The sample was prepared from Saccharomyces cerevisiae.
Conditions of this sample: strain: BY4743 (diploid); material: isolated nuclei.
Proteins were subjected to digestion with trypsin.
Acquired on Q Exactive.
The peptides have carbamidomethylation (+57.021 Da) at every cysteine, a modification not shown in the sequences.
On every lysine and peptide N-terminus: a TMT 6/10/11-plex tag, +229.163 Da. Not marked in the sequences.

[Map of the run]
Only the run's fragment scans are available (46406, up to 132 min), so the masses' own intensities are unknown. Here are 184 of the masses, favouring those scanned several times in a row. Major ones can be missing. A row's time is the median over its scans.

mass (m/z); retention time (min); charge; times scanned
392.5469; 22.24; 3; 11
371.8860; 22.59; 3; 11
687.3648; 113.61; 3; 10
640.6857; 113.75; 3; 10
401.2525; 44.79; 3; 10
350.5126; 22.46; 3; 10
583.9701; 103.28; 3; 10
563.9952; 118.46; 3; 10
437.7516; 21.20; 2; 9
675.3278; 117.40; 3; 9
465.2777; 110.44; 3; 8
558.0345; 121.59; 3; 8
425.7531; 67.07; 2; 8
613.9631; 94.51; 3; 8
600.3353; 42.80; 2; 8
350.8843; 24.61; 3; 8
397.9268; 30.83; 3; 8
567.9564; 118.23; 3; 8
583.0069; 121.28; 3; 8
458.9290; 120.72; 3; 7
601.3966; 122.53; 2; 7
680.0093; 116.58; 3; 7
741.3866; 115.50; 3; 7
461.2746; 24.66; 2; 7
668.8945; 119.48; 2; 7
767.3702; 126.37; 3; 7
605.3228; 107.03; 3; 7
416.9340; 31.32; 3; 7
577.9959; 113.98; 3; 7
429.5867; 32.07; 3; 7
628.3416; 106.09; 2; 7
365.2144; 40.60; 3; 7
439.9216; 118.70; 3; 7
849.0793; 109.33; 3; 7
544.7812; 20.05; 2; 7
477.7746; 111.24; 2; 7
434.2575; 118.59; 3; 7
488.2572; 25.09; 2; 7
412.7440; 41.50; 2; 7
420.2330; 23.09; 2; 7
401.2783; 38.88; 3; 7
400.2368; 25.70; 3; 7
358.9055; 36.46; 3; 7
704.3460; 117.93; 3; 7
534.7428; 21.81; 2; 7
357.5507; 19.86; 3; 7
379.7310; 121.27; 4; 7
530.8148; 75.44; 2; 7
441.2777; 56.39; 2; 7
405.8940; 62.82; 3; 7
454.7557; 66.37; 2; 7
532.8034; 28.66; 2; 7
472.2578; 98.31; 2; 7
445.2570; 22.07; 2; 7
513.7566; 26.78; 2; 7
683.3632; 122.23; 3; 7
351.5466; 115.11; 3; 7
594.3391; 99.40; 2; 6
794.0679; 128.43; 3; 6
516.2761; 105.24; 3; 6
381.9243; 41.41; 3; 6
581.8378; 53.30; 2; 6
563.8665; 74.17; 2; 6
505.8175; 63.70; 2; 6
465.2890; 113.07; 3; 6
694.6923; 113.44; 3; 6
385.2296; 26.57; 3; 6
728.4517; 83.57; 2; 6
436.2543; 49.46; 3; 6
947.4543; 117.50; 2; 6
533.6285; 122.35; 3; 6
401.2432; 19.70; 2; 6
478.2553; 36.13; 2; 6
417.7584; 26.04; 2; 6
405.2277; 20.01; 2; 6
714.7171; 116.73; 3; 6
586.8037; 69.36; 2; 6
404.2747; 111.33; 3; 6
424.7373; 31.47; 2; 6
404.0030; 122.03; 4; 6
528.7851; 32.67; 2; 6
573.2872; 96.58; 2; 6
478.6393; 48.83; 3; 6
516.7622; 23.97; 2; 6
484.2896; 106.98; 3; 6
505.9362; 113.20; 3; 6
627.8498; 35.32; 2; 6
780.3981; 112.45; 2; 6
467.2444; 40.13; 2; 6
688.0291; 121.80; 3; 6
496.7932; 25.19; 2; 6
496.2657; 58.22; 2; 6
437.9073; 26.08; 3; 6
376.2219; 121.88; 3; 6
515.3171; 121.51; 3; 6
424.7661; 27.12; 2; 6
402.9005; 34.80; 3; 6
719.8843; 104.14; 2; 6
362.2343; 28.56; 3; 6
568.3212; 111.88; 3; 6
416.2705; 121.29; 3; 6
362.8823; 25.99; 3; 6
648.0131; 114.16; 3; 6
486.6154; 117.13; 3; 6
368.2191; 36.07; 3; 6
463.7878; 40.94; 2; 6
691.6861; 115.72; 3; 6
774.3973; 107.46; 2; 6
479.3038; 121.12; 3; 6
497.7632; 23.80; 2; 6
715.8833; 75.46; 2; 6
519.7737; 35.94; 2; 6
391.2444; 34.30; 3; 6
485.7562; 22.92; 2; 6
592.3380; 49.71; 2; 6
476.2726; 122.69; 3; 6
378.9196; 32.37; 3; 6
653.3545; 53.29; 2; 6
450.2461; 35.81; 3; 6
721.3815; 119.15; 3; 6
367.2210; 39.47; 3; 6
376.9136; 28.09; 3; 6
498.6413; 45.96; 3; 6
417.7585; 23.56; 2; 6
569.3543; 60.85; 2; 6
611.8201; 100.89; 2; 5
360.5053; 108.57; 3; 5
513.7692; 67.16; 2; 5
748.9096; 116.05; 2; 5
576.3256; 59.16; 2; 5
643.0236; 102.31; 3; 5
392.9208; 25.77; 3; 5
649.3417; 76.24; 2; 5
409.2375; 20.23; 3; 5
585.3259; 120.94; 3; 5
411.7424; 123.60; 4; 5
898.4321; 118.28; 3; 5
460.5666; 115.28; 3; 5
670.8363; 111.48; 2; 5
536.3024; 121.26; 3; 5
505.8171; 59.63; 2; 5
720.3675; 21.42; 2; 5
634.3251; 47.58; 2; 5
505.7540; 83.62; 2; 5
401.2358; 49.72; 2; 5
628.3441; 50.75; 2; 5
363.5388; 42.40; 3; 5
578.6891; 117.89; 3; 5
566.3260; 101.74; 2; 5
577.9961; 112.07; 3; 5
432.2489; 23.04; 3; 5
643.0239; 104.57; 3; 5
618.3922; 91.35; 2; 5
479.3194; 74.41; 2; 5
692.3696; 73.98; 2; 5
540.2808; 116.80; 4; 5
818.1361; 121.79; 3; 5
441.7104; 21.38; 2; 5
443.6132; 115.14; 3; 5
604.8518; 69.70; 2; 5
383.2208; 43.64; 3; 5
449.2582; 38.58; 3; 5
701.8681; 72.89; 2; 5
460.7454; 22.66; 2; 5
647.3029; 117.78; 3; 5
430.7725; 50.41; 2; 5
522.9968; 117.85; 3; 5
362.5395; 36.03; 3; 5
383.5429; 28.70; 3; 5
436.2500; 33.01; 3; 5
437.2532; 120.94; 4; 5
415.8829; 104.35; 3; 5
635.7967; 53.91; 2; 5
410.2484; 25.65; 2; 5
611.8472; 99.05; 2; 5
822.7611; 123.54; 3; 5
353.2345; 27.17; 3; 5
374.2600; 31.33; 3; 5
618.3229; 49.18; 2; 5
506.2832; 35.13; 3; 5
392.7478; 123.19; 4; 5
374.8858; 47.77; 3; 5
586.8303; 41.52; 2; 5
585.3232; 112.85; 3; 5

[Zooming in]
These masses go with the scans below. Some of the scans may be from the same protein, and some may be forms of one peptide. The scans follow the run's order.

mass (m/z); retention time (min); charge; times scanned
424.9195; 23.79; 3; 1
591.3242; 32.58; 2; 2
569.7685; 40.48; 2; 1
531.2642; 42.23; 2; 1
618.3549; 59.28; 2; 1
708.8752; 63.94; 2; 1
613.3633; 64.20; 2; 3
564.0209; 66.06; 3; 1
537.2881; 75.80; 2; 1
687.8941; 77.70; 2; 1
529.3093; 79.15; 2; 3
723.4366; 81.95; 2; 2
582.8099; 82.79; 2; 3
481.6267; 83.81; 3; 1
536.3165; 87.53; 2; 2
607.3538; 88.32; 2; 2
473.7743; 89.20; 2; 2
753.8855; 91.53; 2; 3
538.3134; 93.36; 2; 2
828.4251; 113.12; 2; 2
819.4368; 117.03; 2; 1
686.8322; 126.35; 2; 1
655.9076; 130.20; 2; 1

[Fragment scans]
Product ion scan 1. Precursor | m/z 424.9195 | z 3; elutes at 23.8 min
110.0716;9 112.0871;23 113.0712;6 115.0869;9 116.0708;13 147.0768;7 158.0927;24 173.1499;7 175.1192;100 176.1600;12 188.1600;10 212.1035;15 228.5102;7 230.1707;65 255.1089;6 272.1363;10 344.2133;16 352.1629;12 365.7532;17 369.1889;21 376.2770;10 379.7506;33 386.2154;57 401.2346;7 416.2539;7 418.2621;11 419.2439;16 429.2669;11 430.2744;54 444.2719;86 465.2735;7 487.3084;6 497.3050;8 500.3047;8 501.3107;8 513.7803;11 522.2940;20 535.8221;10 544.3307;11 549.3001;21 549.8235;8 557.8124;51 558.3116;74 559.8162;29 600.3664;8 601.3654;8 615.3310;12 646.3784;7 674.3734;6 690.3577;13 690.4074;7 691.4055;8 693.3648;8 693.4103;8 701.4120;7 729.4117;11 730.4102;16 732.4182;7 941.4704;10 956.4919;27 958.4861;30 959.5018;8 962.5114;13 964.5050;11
Assignment: NGKEPNR
Match probability: 95%
Lower-ranked matches: none in contention
Protein: Heat shock protein SSA1 (SSA1, P10591) (or a close relative)
Fragment ions: 175.1192 is y1; 386.2154 is y3; 465.2735 is y6++; 344.2133 is b1; 401.2346 is b2; 379.7506 is b3++; 444.2719 is b4++; 549.8235 is b6++; 158.0927 is y1-NH3; 272.1363 is y2-NH3; 369.1889 is y3-NH3; 419.2439 is precursor-NH3+++; 544.3307 is int. GKE; 112.0871 is imm(R-NH3); 230.1707 is whole tag

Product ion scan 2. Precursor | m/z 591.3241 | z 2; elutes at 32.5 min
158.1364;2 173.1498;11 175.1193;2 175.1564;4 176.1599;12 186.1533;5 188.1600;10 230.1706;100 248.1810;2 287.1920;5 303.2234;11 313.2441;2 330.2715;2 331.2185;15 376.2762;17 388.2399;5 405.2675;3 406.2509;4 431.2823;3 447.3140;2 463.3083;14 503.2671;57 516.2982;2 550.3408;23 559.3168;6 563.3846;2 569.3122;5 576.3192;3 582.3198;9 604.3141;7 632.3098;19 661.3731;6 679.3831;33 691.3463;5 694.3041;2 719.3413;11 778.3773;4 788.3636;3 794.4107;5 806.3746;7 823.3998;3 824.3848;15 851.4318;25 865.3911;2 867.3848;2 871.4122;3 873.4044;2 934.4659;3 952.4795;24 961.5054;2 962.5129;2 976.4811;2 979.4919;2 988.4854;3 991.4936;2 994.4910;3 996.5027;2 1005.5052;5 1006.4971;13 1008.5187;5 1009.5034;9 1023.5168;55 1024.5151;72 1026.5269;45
Assignment: TGDESSK
Match probability: 99%
Lower-ranked matches: none in contention
Protein: Heat shock protein SSA1 (SSA1, P10591) (or a close relative)
Fragment ions: 376.2762 is y1; 463.3083 is y2; 550.3408 is y3; 679.3831 is y4; 794.4107 is y5; 851.4318 is y6; 331.2185 is b1; 388.2399 is b2; 503.2671 is b3; 632.3098 is b4; 719.3413 is b5; 806.3746 is b6; 661.3731 is y4-H2O; 788.3636 is b6-H2O; 303.2234 is a1; 604.3141 is a4; 691.3463 is a5; 778.3773 is a6; 582.3198 is precursor-H2O++; 230.1706 is whole tag

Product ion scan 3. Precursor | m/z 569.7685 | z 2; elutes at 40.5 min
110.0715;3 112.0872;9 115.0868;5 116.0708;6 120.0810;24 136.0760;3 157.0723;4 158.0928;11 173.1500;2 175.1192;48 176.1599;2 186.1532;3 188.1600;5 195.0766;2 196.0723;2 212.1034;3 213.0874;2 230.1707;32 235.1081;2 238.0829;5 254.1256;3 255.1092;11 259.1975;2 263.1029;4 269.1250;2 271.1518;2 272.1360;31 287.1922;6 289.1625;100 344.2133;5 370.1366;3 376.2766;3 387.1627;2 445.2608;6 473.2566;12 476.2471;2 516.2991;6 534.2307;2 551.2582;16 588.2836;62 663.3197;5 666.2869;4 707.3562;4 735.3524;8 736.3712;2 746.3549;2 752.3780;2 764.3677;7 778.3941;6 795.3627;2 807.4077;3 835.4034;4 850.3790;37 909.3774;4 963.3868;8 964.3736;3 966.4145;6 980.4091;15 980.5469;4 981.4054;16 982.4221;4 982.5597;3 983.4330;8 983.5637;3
Assignment: GGEDFDNR
Match probability: 99%
Lower-ranked matches: none in contention
Protein: Heat shock protein SSA1 (SSA1, P10591) (or a close relative)
Fragment ions: 175.1192 is y1; 289.1625 is y2; 551.2582 is y4; 666.2869 is y5; 287.1922 is b1; 344.2133 is b2; 473.2566 is b3; 588.2836 is b4; 735.3524 is b5; 850.3790 is b6; 158.0928 is y1-NH3; 271.1518 is y2-H2O; 272.1360 is y2-NH3; 387.1627 is y3-NH3; 534.2307 is y4-NH3; 259.1975 is a1; 445.2608 is a3; 707.3562 is a5; 235.1081 is int. DF-CO; 263.1029 is int. DF; 112.0872 is imm(R-NH3); 120.0810 is imm(F); 230.1707 is whole tag

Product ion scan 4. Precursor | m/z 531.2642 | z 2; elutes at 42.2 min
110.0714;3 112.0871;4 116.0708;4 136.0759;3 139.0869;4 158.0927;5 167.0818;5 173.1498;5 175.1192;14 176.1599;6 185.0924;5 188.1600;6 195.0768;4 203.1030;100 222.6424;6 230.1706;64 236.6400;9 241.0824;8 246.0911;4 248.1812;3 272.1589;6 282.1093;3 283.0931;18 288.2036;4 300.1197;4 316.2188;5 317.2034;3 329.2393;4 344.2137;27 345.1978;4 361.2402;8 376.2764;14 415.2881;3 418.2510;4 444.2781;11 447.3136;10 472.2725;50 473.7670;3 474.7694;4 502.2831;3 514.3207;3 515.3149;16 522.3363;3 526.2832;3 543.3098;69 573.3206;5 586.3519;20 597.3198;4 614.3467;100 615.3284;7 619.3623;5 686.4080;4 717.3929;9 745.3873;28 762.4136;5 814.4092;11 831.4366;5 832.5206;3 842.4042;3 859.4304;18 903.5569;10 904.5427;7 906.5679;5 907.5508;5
Assignment: NQAAMNPS
Match probability: 99%
Lower-ranked matches: none in contention
Protein: Heat shock protein SSA1 (SSA1, P10591)
Fragment ions: 203.1030 is y2; 344.2137 is b1; 472.2725 is b2; 543.3098 is b3; 614.3467 is b4; 745.3873 is b5; 859.4304 is b6; 185.0924 is y2-H2O; 300.1197 is y3-NH3; 526.2832 is b3-NH3; 597.3198 is b4-NH3; 842.4042 is b6-NH3; 316.2188 is a1; 444.2781 is a2; 515.3149 is a3; 586.3519 is a4; 717.3929 is a5; 831.4366 is a6; 246.0911 is int. MN; 230.1706 is whole tag

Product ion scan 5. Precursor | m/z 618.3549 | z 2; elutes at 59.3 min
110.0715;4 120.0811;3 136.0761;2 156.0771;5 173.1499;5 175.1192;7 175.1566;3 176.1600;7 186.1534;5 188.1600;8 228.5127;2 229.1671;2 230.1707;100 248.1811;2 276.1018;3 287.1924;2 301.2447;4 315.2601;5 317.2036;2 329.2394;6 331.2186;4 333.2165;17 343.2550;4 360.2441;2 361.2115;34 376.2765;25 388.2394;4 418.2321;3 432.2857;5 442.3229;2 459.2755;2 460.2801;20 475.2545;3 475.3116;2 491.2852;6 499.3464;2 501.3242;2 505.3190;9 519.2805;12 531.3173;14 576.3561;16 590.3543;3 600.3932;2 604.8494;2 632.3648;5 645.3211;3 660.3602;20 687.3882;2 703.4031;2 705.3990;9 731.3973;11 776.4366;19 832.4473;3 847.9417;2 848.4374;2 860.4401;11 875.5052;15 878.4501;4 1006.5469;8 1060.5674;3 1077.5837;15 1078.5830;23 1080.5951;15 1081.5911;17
Assignment: MVAEAEK
Match probability: 99%
Lower-ranked matches: none in contention
Protein: Heat shock protein SSA1 (SSA1, P10591) (or a close relative)
Fragment ions: 376.2765 is y1; 505.3190 is y2; 576.3561 is y3; 705.3990 is y4; 776.4366 is y5; 875.5052 is y6; 361.2115 is b1; 460.2801 is b2; 531.3173 is b3; 660.3602 is b4; 731.3973 is b5; 860.4401 is b6; 687.3882 is y4-H2O; 333.2165 is a1; 432.2857 is a2; 632.3648 is a4; 703.4031 is a5; 832.4473 is a6; 230.1707 is whole tag

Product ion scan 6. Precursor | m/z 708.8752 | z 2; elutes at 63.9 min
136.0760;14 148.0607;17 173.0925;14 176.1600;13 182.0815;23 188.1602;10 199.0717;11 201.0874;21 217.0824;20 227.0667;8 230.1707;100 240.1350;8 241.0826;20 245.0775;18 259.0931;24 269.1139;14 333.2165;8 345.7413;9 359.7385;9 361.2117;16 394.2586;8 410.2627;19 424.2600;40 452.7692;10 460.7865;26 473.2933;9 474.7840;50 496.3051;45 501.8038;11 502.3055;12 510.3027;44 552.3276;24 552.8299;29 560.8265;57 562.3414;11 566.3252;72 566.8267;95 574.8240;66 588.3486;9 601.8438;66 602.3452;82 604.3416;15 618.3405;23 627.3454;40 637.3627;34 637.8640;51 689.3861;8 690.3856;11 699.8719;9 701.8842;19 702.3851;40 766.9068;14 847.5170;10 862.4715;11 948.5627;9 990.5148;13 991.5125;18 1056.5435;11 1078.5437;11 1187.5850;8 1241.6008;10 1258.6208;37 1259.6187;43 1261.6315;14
Assignment: MKETAESY
Match probability: 98%
Lower-ranked matches: none in contention
Protein: Heat shock protein SSA1 (SSA1, P10591) (or a close relative)
Fragment ions: 182.0815 is y1; 269.1139 is y2; 1056.5435 is y7; 361.2117 is b1; 847.5170 is b3; 948.5627 is b4; 474.7840 is b4++; 510.3027 is b5++; 574.8240 is b6++; 618.3405 is b7++; 333.2165 is a1; 699.8719 is precursor-H2O++; 136.0760 is imm(Y); 230.1707 is whole tag

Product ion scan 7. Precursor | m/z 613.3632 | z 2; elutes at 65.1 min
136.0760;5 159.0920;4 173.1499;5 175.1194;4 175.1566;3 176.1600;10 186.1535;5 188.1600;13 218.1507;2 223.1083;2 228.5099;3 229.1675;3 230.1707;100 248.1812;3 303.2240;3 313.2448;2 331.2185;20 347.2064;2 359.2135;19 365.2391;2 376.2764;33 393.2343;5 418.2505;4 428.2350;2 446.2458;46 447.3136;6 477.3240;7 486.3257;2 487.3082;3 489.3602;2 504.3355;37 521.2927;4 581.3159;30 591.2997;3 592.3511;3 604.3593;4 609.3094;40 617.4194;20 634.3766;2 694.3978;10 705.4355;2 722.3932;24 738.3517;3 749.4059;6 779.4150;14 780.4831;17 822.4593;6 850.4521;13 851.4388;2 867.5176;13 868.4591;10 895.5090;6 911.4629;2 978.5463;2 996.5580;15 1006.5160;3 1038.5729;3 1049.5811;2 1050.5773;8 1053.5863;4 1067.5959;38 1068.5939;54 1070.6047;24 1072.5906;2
Assignment: ESYLGAK
Match probability: 99%
Lower-ranked matches: none in contention
Protein: Heat shock protein SSA1 (SSA1, P10591) (or a close relative)
Fragment ions: 376.2764 is y1; 447.3136 is y2; 504.3355 is y3; 617.4194 is y4; 780.4831 is y5; 867.5176 is y6; 359.2135 is b1; 446.2458 is b2; 609.3094 is b3; 722.3932 is b4; 779.4150 is b5; 850.4521 is b6; 486.3257 is y3-H2O; 487.3082 is y3-NH3; 428.2350 is b2-H2O; 591.2997 is b3-H2O; 331.2185 is a1; 418.2505 is a2; 581.3159 is a3; 694.3978 is a4; 822.4593 is a6; 604.3593 is precursor-H2O++; 136.0760 is imm(Y); 230.1707 is whole tag

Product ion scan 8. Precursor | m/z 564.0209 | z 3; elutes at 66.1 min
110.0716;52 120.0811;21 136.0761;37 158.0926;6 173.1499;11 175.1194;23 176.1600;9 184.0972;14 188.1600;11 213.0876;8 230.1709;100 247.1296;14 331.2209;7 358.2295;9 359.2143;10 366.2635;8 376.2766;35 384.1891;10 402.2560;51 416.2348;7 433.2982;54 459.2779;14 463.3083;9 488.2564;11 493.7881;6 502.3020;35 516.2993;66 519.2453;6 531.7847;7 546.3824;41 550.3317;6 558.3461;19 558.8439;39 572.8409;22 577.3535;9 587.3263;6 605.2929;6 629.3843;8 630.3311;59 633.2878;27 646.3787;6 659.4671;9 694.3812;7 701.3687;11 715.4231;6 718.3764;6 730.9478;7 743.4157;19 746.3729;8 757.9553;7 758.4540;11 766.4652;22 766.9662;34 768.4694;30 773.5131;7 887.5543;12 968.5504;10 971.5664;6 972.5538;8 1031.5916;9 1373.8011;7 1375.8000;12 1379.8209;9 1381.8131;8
Assignment: TKDNNLLGK
Match probability: 99%
Lower-ranked matches: none in contention
Protein: Heat shock protein SSA1 (SSA1, P10591) (or a close relative)
Fragment ions: 376.2766 is y1; 433.2982 is y2; 546.3824 is y3; 659.4671 is y4; 773.5131 is y5; 887.5543 is y6; 331.2209 is b1; 402.2560 is b3++; 459.2779 is b4++; 1031.5916 is b5; 516.2993 is b5++; 572.8409 is b6++; 629.3843 is b7++; 558.3461 is precursor-NH3+++; 230.1709 is whole tag

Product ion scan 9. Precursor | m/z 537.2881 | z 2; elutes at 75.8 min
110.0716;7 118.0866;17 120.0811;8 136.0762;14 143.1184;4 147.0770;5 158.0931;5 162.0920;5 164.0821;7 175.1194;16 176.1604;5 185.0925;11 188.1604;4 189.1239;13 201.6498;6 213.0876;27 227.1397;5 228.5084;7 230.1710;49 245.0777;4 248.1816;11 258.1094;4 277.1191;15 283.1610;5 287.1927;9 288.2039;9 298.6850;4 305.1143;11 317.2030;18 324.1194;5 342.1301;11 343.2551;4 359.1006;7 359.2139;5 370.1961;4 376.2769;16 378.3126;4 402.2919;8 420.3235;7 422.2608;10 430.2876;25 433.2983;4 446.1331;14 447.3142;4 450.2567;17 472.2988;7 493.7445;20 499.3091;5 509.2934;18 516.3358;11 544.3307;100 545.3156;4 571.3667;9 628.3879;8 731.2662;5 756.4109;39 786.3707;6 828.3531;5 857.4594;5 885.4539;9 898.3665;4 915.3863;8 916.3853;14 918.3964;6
Assignment: SINPDEAV
Match probability: 98%
Lower-ranked matches: none in contention
Protein: Heat shock protein SSA1 (SSA1, P10591) (or a close relative)
Fragment ions: 118.0866 is y1; 189.1239 is y2; 317.2030 is b1; 430.2876 is b2; 544.3307 is b3; 756.4109 is b5; 885.4539 is b6; 402.2919 is a2; 516.3358 is a3; 857.4594 is a6; 324.1194 is int. PDE-H2O; 342.1301 is int. PDE; 230.1710 is whole tag

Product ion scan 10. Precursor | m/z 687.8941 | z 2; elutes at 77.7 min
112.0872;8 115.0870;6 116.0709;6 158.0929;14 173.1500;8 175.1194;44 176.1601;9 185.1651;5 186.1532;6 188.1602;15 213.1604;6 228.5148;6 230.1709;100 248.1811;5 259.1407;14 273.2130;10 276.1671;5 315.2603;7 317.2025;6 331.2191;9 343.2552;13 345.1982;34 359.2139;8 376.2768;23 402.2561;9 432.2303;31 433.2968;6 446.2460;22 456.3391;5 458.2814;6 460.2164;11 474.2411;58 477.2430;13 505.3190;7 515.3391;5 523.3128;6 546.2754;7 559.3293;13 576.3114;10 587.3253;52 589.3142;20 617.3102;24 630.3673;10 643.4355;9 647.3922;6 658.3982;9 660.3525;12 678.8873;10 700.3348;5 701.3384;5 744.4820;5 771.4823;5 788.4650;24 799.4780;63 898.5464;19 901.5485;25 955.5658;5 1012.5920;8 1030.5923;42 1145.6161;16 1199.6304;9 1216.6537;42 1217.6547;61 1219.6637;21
Assignment: DEIVLVGGSTR
Match probability: 99%
Lower-ranked matches: none in contention
Protein: Heat shock protein SSA1 (SSA1, P10591) (or a close relative)
Fragment ions: 175.1194 is y1; 276.1671 is y2; 477.2430 is y5; 576.3114 is y6; 788.4650 is y8; 901.5485 is y9; 1030.5923 is y10; 345.1982 is b1; 474.2411 is b2; 587.3253 is b3; 799.4780 is b5; 898.5464 is b6; 955.5658 is b7; 1012.5920 is b8; 158.0929 is y1-NH3; 259.1407 is y2-NH3; 460.2164 is y5-NH3; 317.2025 is a1; 446.2460 is a2; 559.3293 is a3; 771.4823 is a5; 678.8873 is precursor-H2O++; 185.1651 is int. IV-CO; 213.1604 is int. IV; 112.0872 is imm(R-NH3); 230.1709 is whole tag

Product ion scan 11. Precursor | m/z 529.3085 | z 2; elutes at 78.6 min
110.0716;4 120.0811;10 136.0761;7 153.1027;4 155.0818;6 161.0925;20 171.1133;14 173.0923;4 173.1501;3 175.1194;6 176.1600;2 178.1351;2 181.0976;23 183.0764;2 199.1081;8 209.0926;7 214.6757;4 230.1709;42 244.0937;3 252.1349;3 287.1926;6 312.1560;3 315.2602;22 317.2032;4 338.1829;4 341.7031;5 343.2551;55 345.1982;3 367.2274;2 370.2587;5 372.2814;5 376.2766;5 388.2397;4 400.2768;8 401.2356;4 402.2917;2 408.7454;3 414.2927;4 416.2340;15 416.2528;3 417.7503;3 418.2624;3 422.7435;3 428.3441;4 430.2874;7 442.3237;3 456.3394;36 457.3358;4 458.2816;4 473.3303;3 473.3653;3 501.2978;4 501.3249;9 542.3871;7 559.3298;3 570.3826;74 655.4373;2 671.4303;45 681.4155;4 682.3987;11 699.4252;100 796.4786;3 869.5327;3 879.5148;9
Assignment: IINEPTAA
Match probability: 98%
Lower-ranked matches: none in contention
Protein: Heat shock protein SSA1 (SSA1, P10591) (or a close relative)
Fragment ions: 161.0925 is y2; 343.2551 is b1; 456.3394 is b2; 570.3826 is b3; 699.4252 is b4; 796.4786 is b5; 681.4155 is b4-H2O; 682.3987 is b4-NH3; 879.5148 is b6-H2O; 315.2602 is a1; 428.3441 is a2; 542.3871 is a3; 671.4303 is a4; 155.0818 is int. TA-H2O; 171.1133 is int. PT-CO; 173.0923 is int. TA; 181.0976 is int. PT-H2O; 199.1081 is int. PT; 244.0937 is int. NE; 230.1709 is whole tag

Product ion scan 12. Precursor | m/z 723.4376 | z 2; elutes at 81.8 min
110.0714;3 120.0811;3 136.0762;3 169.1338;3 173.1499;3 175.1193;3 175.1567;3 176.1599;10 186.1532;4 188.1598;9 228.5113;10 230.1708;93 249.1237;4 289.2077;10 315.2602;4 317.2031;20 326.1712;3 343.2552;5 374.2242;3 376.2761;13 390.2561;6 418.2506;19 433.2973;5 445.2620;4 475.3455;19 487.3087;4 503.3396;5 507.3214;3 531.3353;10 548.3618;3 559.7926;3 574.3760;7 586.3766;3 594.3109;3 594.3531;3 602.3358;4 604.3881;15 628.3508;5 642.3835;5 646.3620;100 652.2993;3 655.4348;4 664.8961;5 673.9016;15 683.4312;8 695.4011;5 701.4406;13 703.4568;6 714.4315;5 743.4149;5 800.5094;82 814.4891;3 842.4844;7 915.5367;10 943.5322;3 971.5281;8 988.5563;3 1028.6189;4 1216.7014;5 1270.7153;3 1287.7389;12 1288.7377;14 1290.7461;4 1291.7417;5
Assignment: STLDPVEKV
Match probability: 99%
Lower-ranked matches: none in contention
Protein: Heat shock protein SSA1 (SSA1, P10591) (or a close relative)
Fragment ions: 475.3455 is y2; 604.3881 is y3; 703.4568 is y4; 800.5094 is y5; 915.5367 is y6; 1028.6189 is y7; 317.2031 is b1; 418.2506 is b2; 531.3353 is b3; 646.3620 is b4; 743.4149 is b5; 842.4844 is b6; 971.5281 is b7; 664.8961 is b8++; 586.3766 is y3-H2O; 628.3508 is b4-H2O; 289.2077 is a1; 390.2561 is a2; 503.3396 is a3; 814.4891 is a6; 943.5322 is a7; 714.4315 is precursor-H2O++; 326.1712 is int. LDP; 487.3087 is int. EK; 683.4312 is int. PVEK; 230.1708 is whole tag

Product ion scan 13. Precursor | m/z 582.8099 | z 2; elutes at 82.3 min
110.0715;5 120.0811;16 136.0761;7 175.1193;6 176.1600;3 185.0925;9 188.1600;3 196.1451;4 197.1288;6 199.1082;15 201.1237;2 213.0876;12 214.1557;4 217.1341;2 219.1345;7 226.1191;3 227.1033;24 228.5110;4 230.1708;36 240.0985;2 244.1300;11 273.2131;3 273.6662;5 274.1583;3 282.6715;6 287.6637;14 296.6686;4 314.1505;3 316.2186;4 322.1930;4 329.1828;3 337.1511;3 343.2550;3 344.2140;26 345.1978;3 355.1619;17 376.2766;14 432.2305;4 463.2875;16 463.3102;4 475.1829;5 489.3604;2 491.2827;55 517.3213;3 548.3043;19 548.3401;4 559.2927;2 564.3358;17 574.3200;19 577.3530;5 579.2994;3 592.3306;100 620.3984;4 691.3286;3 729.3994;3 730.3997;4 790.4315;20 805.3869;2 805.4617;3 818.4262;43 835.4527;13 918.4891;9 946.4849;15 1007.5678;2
Assignment: NFTPEQIS
Match probability: 95%
Lower-ranked matches: none in contention
Protein: Heat shock protein SSA1 (SSA1, P10591) (or a close relative)
Fragment ions: 219.1345 is y2; 344.2140 is b1; 491.2827 is b2; 592.3306 is b3; 818.4262 is b5; 946.4849 is b6; 201.1237 is y2-H2O; 329.1828 is y3-H2O; 574.3200 is b3-H2O; 316.2186 is a1; 463.2875 is a2; 564.3358 is a3; 790.4315 is a5; 918.4891 is a6; 199.1082 is int. TP; 227.1033 is int. PE; 337.1511 is int. PEQ-H2O; 355.1619 is int. PEQ; 120.0811 is imm(F); 230.1708 is whole tag

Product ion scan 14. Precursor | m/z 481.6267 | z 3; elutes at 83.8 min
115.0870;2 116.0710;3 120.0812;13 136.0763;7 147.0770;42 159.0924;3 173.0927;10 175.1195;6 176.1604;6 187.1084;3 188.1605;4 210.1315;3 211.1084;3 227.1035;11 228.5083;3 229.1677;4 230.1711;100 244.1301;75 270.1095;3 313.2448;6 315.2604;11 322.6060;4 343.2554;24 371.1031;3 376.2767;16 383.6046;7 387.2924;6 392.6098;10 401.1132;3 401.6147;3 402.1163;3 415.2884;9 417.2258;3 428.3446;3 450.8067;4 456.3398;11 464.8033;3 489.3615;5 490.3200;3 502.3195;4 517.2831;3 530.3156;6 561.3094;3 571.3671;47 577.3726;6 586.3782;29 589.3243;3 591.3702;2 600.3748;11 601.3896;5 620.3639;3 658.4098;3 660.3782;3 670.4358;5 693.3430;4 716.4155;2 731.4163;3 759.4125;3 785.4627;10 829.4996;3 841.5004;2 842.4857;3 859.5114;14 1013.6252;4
Assignment: LIDVDGKPQ
Match probability: 99%
Lower-ranked matches: none in contention
Protein: Heat shock protein SSA1 (SSA1, P10591) (or a close relative)
Fragment ions: 147.0770 is y1; 244.1301 is y2; 601.3896 is y3; 658.4098 is y4; 343.2554 is b1; 456.3398 is b2; 571.3671 is b3; 670.4358 is b4; 785.4627 is b5; 842.4857 is b6; 600.3748 is b7++; 227.1035 is y2-NH3; 591.3702 is b7-H2O++; 315.2604 is a1; 428.3446 is a2; 387.2924 is int. GK-CO; 415.2884 is int. GK; 530.3156 is int. DGK; 230.1711 is whole tag

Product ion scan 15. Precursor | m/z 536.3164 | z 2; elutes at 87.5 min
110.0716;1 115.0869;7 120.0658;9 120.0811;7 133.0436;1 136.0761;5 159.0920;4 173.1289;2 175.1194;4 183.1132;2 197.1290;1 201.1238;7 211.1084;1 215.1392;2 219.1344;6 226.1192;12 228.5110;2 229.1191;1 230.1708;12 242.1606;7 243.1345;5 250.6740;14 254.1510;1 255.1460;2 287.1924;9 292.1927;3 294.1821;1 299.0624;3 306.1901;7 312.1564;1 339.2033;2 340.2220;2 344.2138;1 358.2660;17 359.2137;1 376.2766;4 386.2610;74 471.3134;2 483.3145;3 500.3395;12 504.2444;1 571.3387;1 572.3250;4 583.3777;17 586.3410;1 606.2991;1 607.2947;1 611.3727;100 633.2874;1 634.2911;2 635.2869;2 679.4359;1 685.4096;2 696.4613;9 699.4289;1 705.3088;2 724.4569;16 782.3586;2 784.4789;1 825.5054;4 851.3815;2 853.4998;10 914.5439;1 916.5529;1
Assignment: GVPQIEVT
Match probability: 99%
Lower-ranked matches: none in contention
Protein: Heat shock protein SSA1 (SSA1, P10591) (or a close relative)
Fragment ions: 120.0658 is y1; 219.1344 is y2; 287.1924 is b1; 386.2610 is b2; 483.3145 is b3; 611.3727 is b4; 724.4569 is b5; 853.4998 is b6; 201.1238 is y2-H2O; 358.2660 is a2; 583.3777 is a4; 696.4613 is a5; 825.5054 is a6; 197.1290 is int. VP; 211.1084 is int. EV-H2O; 215.1392 is int. IE-CO; 226.1192 is int. PQ; 229.1191 is int. EV; 243.1345 is int. IE; 339.2033 is int. PQI; 230.1708 is whole tag

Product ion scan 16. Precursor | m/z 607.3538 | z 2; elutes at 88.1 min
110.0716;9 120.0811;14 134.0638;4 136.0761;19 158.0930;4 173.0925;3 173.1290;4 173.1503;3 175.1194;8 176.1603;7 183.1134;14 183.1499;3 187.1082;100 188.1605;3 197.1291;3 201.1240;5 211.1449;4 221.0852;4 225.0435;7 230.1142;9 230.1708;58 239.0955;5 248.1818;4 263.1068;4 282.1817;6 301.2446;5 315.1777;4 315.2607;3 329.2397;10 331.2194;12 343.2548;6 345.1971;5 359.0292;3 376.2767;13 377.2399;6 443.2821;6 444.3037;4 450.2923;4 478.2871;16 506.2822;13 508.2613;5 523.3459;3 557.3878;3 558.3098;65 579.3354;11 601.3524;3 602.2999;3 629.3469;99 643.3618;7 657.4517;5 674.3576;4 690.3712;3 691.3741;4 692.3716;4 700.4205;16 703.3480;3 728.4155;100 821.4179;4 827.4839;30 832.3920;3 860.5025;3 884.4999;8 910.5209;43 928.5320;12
Assignment: VNDAVVTVPA
Match probability: 99%
Lower-ranked matches: none in contention
Protein: Heat shock protein SSA1 (SSA1, P10591) (or a close relative)
Fragment ions: 187.1082 is y2; 329.2397 is b1; 443.2821 is b2; 558.3098 is b3; 629.3469 is b4; 728.4155 is b5; 827.4839 is b6; 928.5320 is b7; 910.5209 is b7-H2O; 301.2446 is a1; 601.3524 is a4; 700.4205 is a5; 173.1290 is int. VT-CO; 183.1134 is int. VT-H2O; 197.1291 is int. VP; 201.1240 is int. VT; 230.1708 is whole tag

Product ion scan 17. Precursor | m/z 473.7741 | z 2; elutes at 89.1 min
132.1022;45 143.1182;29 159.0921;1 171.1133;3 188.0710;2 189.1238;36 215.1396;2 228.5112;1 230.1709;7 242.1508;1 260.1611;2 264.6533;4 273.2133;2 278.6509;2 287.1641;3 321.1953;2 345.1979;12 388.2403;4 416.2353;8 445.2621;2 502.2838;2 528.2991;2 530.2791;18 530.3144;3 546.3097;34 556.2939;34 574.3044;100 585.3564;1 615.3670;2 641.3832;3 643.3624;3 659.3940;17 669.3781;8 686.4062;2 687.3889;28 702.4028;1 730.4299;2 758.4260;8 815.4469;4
Assignment: DAGTIAGL
Match probability: 99%
Lower-ranked matches: none in contention
Protein: Heat shock protein SSA1 (SSA1, P10591) (or a close relative)
Fragment ions: 132.1022 is y1; 189.1238 is y2; 260.1611 is y3; 345.1979 is b1; 416.2353 is b2; 574.3044 is b4; 687.3889 is b5; 758.4260 is b6; 815.4469 is b7; 171.1133 is y2-H2O; 242.1508 is y3-H2O; 556.2939 is b4-H2O; 669.3781 is b5-H2O; 388.2403 is a2; 445.2621 is a3; 546.3097 is a4; 659.3940 is a5; 730.4299 is a6; 215.1396 is int. TI; 230.1709 is whole tag

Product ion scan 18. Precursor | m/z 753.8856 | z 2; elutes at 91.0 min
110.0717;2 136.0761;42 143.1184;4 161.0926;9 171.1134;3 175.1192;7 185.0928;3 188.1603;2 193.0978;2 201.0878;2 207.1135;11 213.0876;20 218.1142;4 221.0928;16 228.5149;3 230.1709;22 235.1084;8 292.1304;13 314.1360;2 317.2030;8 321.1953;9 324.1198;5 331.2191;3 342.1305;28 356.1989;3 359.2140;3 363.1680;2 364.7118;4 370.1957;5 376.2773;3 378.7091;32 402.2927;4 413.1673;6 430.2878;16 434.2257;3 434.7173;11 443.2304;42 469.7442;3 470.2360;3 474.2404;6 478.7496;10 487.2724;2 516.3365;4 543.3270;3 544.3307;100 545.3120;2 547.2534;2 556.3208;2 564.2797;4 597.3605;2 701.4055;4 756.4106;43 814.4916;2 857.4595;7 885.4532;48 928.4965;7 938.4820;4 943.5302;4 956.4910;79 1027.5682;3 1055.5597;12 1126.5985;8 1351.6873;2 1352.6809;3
Relative to scan 9, the neutral mass is about 433.19 Da heavier. Recurring here: that scan's b1, b2, b3, b5 and b6.
Assignment: SINPDEAVAYGAA
Match probability: 99%
Lower-ranked matches: none in contention
Protein: Heat shock protein SSA1 (SSA1, P10591) (or a close relative)
Fragment ions: 161.0926 is y2; 218.1142 is y3; 317.2030 is b1; 430.2878 is b2; 544.3307 is b3; 756.4106 is b5; 885.4532 is b6; 956.4910 is b7; 1055.5597 is b8; 1126.5985 is b9; 363.1680 is y4-H2O; 938.4820 is b7-H2O; 402.2927 is a2; 516.3365 is a3; 857.4595 is a6; 928.4965 is a7; 1027.5682 is a8; 143.1184 is int. AV-CO; 171.1134 is int. AV; 185.0928 is int. PD-CO; 193.0978 is int. YG-CO; 201.0878 is int. EA; 207.1135 is int. AY-CO; 213.0876 is int. PD; 221.0928 is int. YG; 235.1084 is int. AY; 292.1304 is int. AYG; 324.1198 is int. PDE-H2O; 342.1305 is int. PDE; 413.1673 is int. PDEA; 136.0761 is imm(Y); 230.1709 is whole tag

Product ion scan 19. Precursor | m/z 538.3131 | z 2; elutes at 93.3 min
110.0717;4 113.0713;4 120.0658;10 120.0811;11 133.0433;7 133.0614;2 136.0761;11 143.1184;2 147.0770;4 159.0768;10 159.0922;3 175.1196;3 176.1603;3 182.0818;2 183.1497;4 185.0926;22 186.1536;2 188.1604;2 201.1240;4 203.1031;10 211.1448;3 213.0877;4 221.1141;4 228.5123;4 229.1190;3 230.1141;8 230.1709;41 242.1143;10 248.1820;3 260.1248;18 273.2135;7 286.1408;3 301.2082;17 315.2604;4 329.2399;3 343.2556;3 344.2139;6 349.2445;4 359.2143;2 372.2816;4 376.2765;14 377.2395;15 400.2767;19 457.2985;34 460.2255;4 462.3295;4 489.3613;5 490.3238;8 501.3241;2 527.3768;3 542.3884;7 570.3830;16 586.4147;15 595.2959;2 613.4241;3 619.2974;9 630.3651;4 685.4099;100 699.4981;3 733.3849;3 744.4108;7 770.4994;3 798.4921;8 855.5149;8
Assignment: AVGIDLGTT
Match probability: 99%
Lower-ranked matches: none in contention
Protein: Heat shock protein SSA1 (SSA1, P10591) (or a close relative)
Fragment ions: 120.0658 is y1; 221.1141 is y2; 301.2082 is b1; 400.2767 is b2; 457.2985 is b3; 570.3830 is b4; 685.4099 is b5; 798.4921 is b6; 855.5149 is b7; 203.1031 is y2-H2O; 260.1248 is y3-H2O; 273.2135 is a1; 372.2816 is a2; 542.3884 is a4; 770.4994 is a6; 159.0768 is int. GT; 201.1240 is int. ID-CO; 229.1190 is int. ID; 286.1408 is int. GID; 230.1709 is whole tag

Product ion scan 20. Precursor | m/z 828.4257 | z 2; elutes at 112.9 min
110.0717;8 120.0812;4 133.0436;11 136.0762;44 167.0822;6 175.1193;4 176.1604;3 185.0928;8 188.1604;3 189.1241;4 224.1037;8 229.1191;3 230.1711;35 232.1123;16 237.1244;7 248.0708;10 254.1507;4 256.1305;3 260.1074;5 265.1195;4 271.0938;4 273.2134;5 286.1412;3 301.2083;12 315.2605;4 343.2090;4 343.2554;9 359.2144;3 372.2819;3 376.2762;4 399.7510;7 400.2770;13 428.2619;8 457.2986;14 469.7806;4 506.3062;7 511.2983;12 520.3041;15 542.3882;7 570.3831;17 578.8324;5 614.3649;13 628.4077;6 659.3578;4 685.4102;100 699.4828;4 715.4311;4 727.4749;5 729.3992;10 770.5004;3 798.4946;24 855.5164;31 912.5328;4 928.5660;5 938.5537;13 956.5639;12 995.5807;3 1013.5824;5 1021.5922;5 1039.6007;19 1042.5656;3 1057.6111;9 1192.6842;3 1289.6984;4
Compared with scan 19, this peptide measures about 580.23 Da heavier. The peaks in common include that scan's b1, b2, b3, b4, b5, b6 and b7.
Assignment: AVGIDLGTTYSCVA
Match probability: 99%
Lower-ranked matches: none in contention
Protein: Heat shock protein SSA1 (SSA1, P10591) (or a close relative)
Fragment ions: 189.1241 is y2; 301.2083 is b1; 400.2770 is b2; 457.2986 is b3; 570.3831 is b4; 685.4102 is b5; 798.4946 is b6; 855.5164 is b7; 956.5639 is b8; 1057.6111 is b9; 938.5537 is b8-H2O; 1039.6007 is b9-H2O; 1289.6984 is b11-H2O; 273.2134 is a1; 372.2819 is a2; 542.3882 is a4; 770.5004 is a6; 928.5660 is a8; 229.1191 is int. ID; 232.1123 is int. CV-CO; 237.1244 is int. TY-CO; 248.0708 is int. SC; 260.1074 is int. CV; 265.1195 is int. TY; 286.1412 is int. GID; 133.0436 is imm(C(cam)); 136.0762 is imm(Y); 230.1711 is whole tag

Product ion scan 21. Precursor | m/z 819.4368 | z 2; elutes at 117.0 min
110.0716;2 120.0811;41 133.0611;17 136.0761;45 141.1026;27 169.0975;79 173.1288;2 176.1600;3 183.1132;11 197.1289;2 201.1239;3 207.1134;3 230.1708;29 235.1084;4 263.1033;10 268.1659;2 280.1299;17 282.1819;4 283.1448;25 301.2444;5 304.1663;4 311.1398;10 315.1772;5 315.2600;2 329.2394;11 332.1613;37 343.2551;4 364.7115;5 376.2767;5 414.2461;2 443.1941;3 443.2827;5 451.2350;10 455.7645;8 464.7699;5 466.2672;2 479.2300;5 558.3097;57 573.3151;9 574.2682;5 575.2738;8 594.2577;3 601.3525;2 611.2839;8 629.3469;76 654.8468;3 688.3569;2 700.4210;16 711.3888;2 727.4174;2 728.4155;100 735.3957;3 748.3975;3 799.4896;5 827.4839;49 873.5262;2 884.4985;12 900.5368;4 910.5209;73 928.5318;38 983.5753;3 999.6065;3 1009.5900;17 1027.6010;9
Against scan 16, the neutral mass is about 424.17 Da heavier. Recurring here: that scan's b1, b2, b3, b4, b5, b6 and b7. Moved by the same mass: that scan's y2 to 611.2839 (y5 here).
Assignment: VNDAVVTVPAYFN
Match probability: 99%
Lower-ranked matches: none in contention
Protein: Heat shock protein SSA1 (SSA1, P10591) (or a close relative)
Fragment ions: 133.0611 is y1; 280.1299 is y2; 443.1941 is y3; 611.2839 is y5; 329.2394 is b1; 443.2827 is b2; 558.3097 is b3; 629.3469 is b4; 728.4155 is b5; 827.4839 is b6; 928.5318 is b7; 1027.6010 is b8; 263.1033 is y2-NH3; 594.2577 is y5-NH3; 711.3888 is b5-NH3; 910.5209 is b7-H2O; 1009.5900 is b8-H2O; 301.2444 is a1; 601.3525 is a4; 700.4210 is a5; 799.4896 is a6; 900.5368 is a7; 999.6065 is a8; 141.1026 is int. PA-CO; 169.0975 is int. PA; 173.1288 is int. VT-CO; 183.1132 is int. VT-H2O; 197.1289 is int. VP; 201.1239 is int. VT; 207.1134 is int. AY-CO; 235.1084 is int. AY; 268.1659 is int. VPA; 283.1448 is int. YF-CO; 311.1398 is int. YF; 332.1613 is int. PAY; 479.2300 is int. PAYF; 120.0811 is imm(F); 136.0761 is imm(Y); 230.1708 is whole tag

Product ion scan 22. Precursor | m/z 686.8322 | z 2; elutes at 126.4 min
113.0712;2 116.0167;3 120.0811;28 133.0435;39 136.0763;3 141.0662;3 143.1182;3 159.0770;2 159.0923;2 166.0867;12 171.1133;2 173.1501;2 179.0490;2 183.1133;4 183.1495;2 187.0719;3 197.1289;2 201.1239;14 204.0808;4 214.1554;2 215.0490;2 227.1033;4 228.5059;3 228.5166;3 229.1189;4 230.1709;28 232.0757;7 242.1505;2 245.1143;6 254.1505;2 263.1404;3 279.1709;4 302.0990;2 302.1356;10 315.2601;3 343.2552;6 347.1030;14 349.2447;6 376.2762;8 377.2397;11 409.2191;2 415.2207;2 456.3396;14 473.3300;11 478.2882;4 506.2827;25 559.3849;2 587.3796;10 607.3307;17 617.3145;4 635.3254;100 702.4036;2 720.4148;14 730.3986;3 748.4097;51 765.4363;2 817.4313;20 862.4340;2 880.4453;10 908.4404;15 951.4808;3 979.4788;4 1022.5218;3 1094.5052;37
Assignment: FEELCADLF
Match probability: 99%
Lower-ranked matches: none in contention
Protein: Heat shock protein SSA1 (SSA1, P10591) (or a close relative)
Fragment ions: 166.0867 is y1; 279.1709 is y2; 377.2397 is b1; 506.2827 is b2; 635.3254 is b3; 748.4097 is b4; 908.4404 is b5; 979.4788 is b6; 1094.5052 is b7; 617.3145 is b3-H2O; 730.3986 is b4-H2O; 349.2447 is a1; 478.2882 is a2; 607.3307 is a3; 720.4148 is a4; 880.4453 is a5; 951.4808 is a6; 159.0770 is int. AD-CO; 187.0719 is int. AD; 201.1239 is int. DL-CO; 204.0808 is int. CA-CO; 229.1189 is int. DL; 232.0757 is int. CA; 347.1030 is int. CAD; 120.0811 is imm(F); 133.0435 is imm(C(cam)); 230.1709 is whole tag

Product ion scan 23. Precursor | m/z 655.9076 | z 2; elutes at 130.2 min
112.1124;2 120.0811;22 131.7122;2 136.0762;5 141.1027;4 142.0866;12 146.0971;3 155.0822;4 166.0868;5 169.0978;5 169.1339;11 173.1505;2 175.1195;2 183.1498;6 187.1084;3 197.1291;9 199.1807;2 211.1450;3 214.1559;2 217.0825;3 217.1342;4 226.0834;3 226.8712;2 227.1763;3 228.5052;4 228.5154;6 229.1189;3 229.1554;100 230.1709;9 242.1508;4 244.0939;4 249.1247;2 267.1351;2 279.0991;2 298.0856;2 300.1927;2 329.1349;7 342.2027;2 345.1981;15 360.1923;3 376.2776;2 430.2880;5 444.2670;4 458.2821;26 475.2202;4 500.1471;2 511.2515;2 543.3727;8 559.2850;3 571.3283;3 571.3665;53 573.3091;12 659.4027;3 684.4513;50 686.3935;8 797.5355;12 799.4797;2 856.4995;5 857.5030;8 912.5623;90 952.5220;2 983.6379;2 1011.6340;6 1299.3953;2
Assignment: DLLLLDVAPL
Match probability: 99%
Lower-ranked matches: none in contention
Protein: Heat shock protein SSA1 (SSA1, P10591) (or a close relative)
Fragment ions: 229.1554 is y2; 300.1927 is y3; 345.1981 is b1; 458.2821 is b2; 571.3665 is b3; 684.4513 is b4; 797.5355 is b5; 912.5623 is b6; 1011.6340 is b7; 211.1450 is y2-H2O; 430.2880 is a2; 543.3727 is a3; 983.6379 is a7; 141.1027 is int. AP-CO; 169.0978 is int. AP; 199.1807 is int. LL-CO; 227.1763 is int. LL; 229.1189 is int. LD; 342.2027 is int. LLD; 230.1709 is whole tag

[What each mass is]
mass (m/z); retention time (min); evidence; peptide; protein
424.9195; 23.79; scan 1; NGKEPNR; SSA1 (or a close relative)
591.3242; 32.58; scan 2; TGDESSK; SSA1 (or a close relative)
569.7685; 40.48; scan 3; GGEDFDNR; SSA1 (or a close relative)
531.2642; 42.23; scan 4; NQAAMNPS; SSA1
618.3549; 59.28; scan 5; MVAEAEK; SSA1 (or a close relative)
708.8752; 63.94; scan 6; MKETAESY; SSA1 (or a close relative)
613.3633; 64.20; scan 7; ESYLGAK; SSA1 (or a close relative)
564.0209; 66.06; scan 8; TKDNNLLGK; SSA1 (or a close relative)
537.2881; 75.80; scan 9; SINPDEAV; SSA1 (or a close relative)
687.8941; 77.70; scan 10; DEIVLVGGSTR; SSA1 (or a close relative)
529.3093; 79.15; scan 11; IINEPTAA; SSA1 (or a close relative)
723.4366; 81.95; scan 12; STLDPVEKV; SSA1 (or a close relative)
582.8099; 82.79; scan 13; NFTPEQIS; SSA1 (or a close relative)
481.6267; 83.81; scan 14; LIDVDGKPQ; SSA1 (or a close relative)
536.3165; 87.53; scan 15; GVPQIEVT; SSA1 (or a close relative)
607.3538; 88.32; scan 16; VNDAVVTVPA; SSA1 (or a close relative)
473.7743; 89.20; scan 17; DAGTIAGL; SSA1 (or a close relative)
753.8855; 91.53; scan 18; SINPDEAVAYGAA; SSA1 (or a close relative)
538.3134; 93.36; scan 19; AVGIDLGTT; SSA1 (or a close relative)
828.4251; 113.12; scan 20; AVGIDLGTTYSCVA; SSA1 (or a close relative)
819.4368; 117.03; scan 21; VNDAVVTVPAYFN; SSA1 (or a close relative)
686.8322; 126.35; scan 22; FEELCADLF; SSA1 (or a close relative)
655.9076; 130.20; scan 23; DLLLLDVAPL; SSA1 (or a close relative)

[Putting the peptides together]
- Scans 1, 2, 3, 4, 5, 6, 7, 8, 9, 10, 11, 12, 13, 14, 15, 16, 17, 18, 19, 20, 21, 22 and 23: 23 peptides of Heat shock protein SSA1 (SSA1, P10591). These scans cover residues 4-17, 55-62, 92-100, 111-118, 125-149, 158-165, 170-177, 226-233, 299-307, 309-317, 329-339, 352-371, 378-384, 387-396, 447-455, 467-474 and 515-521 of its 642 residues. 22 of the peptides could also come from a close relative.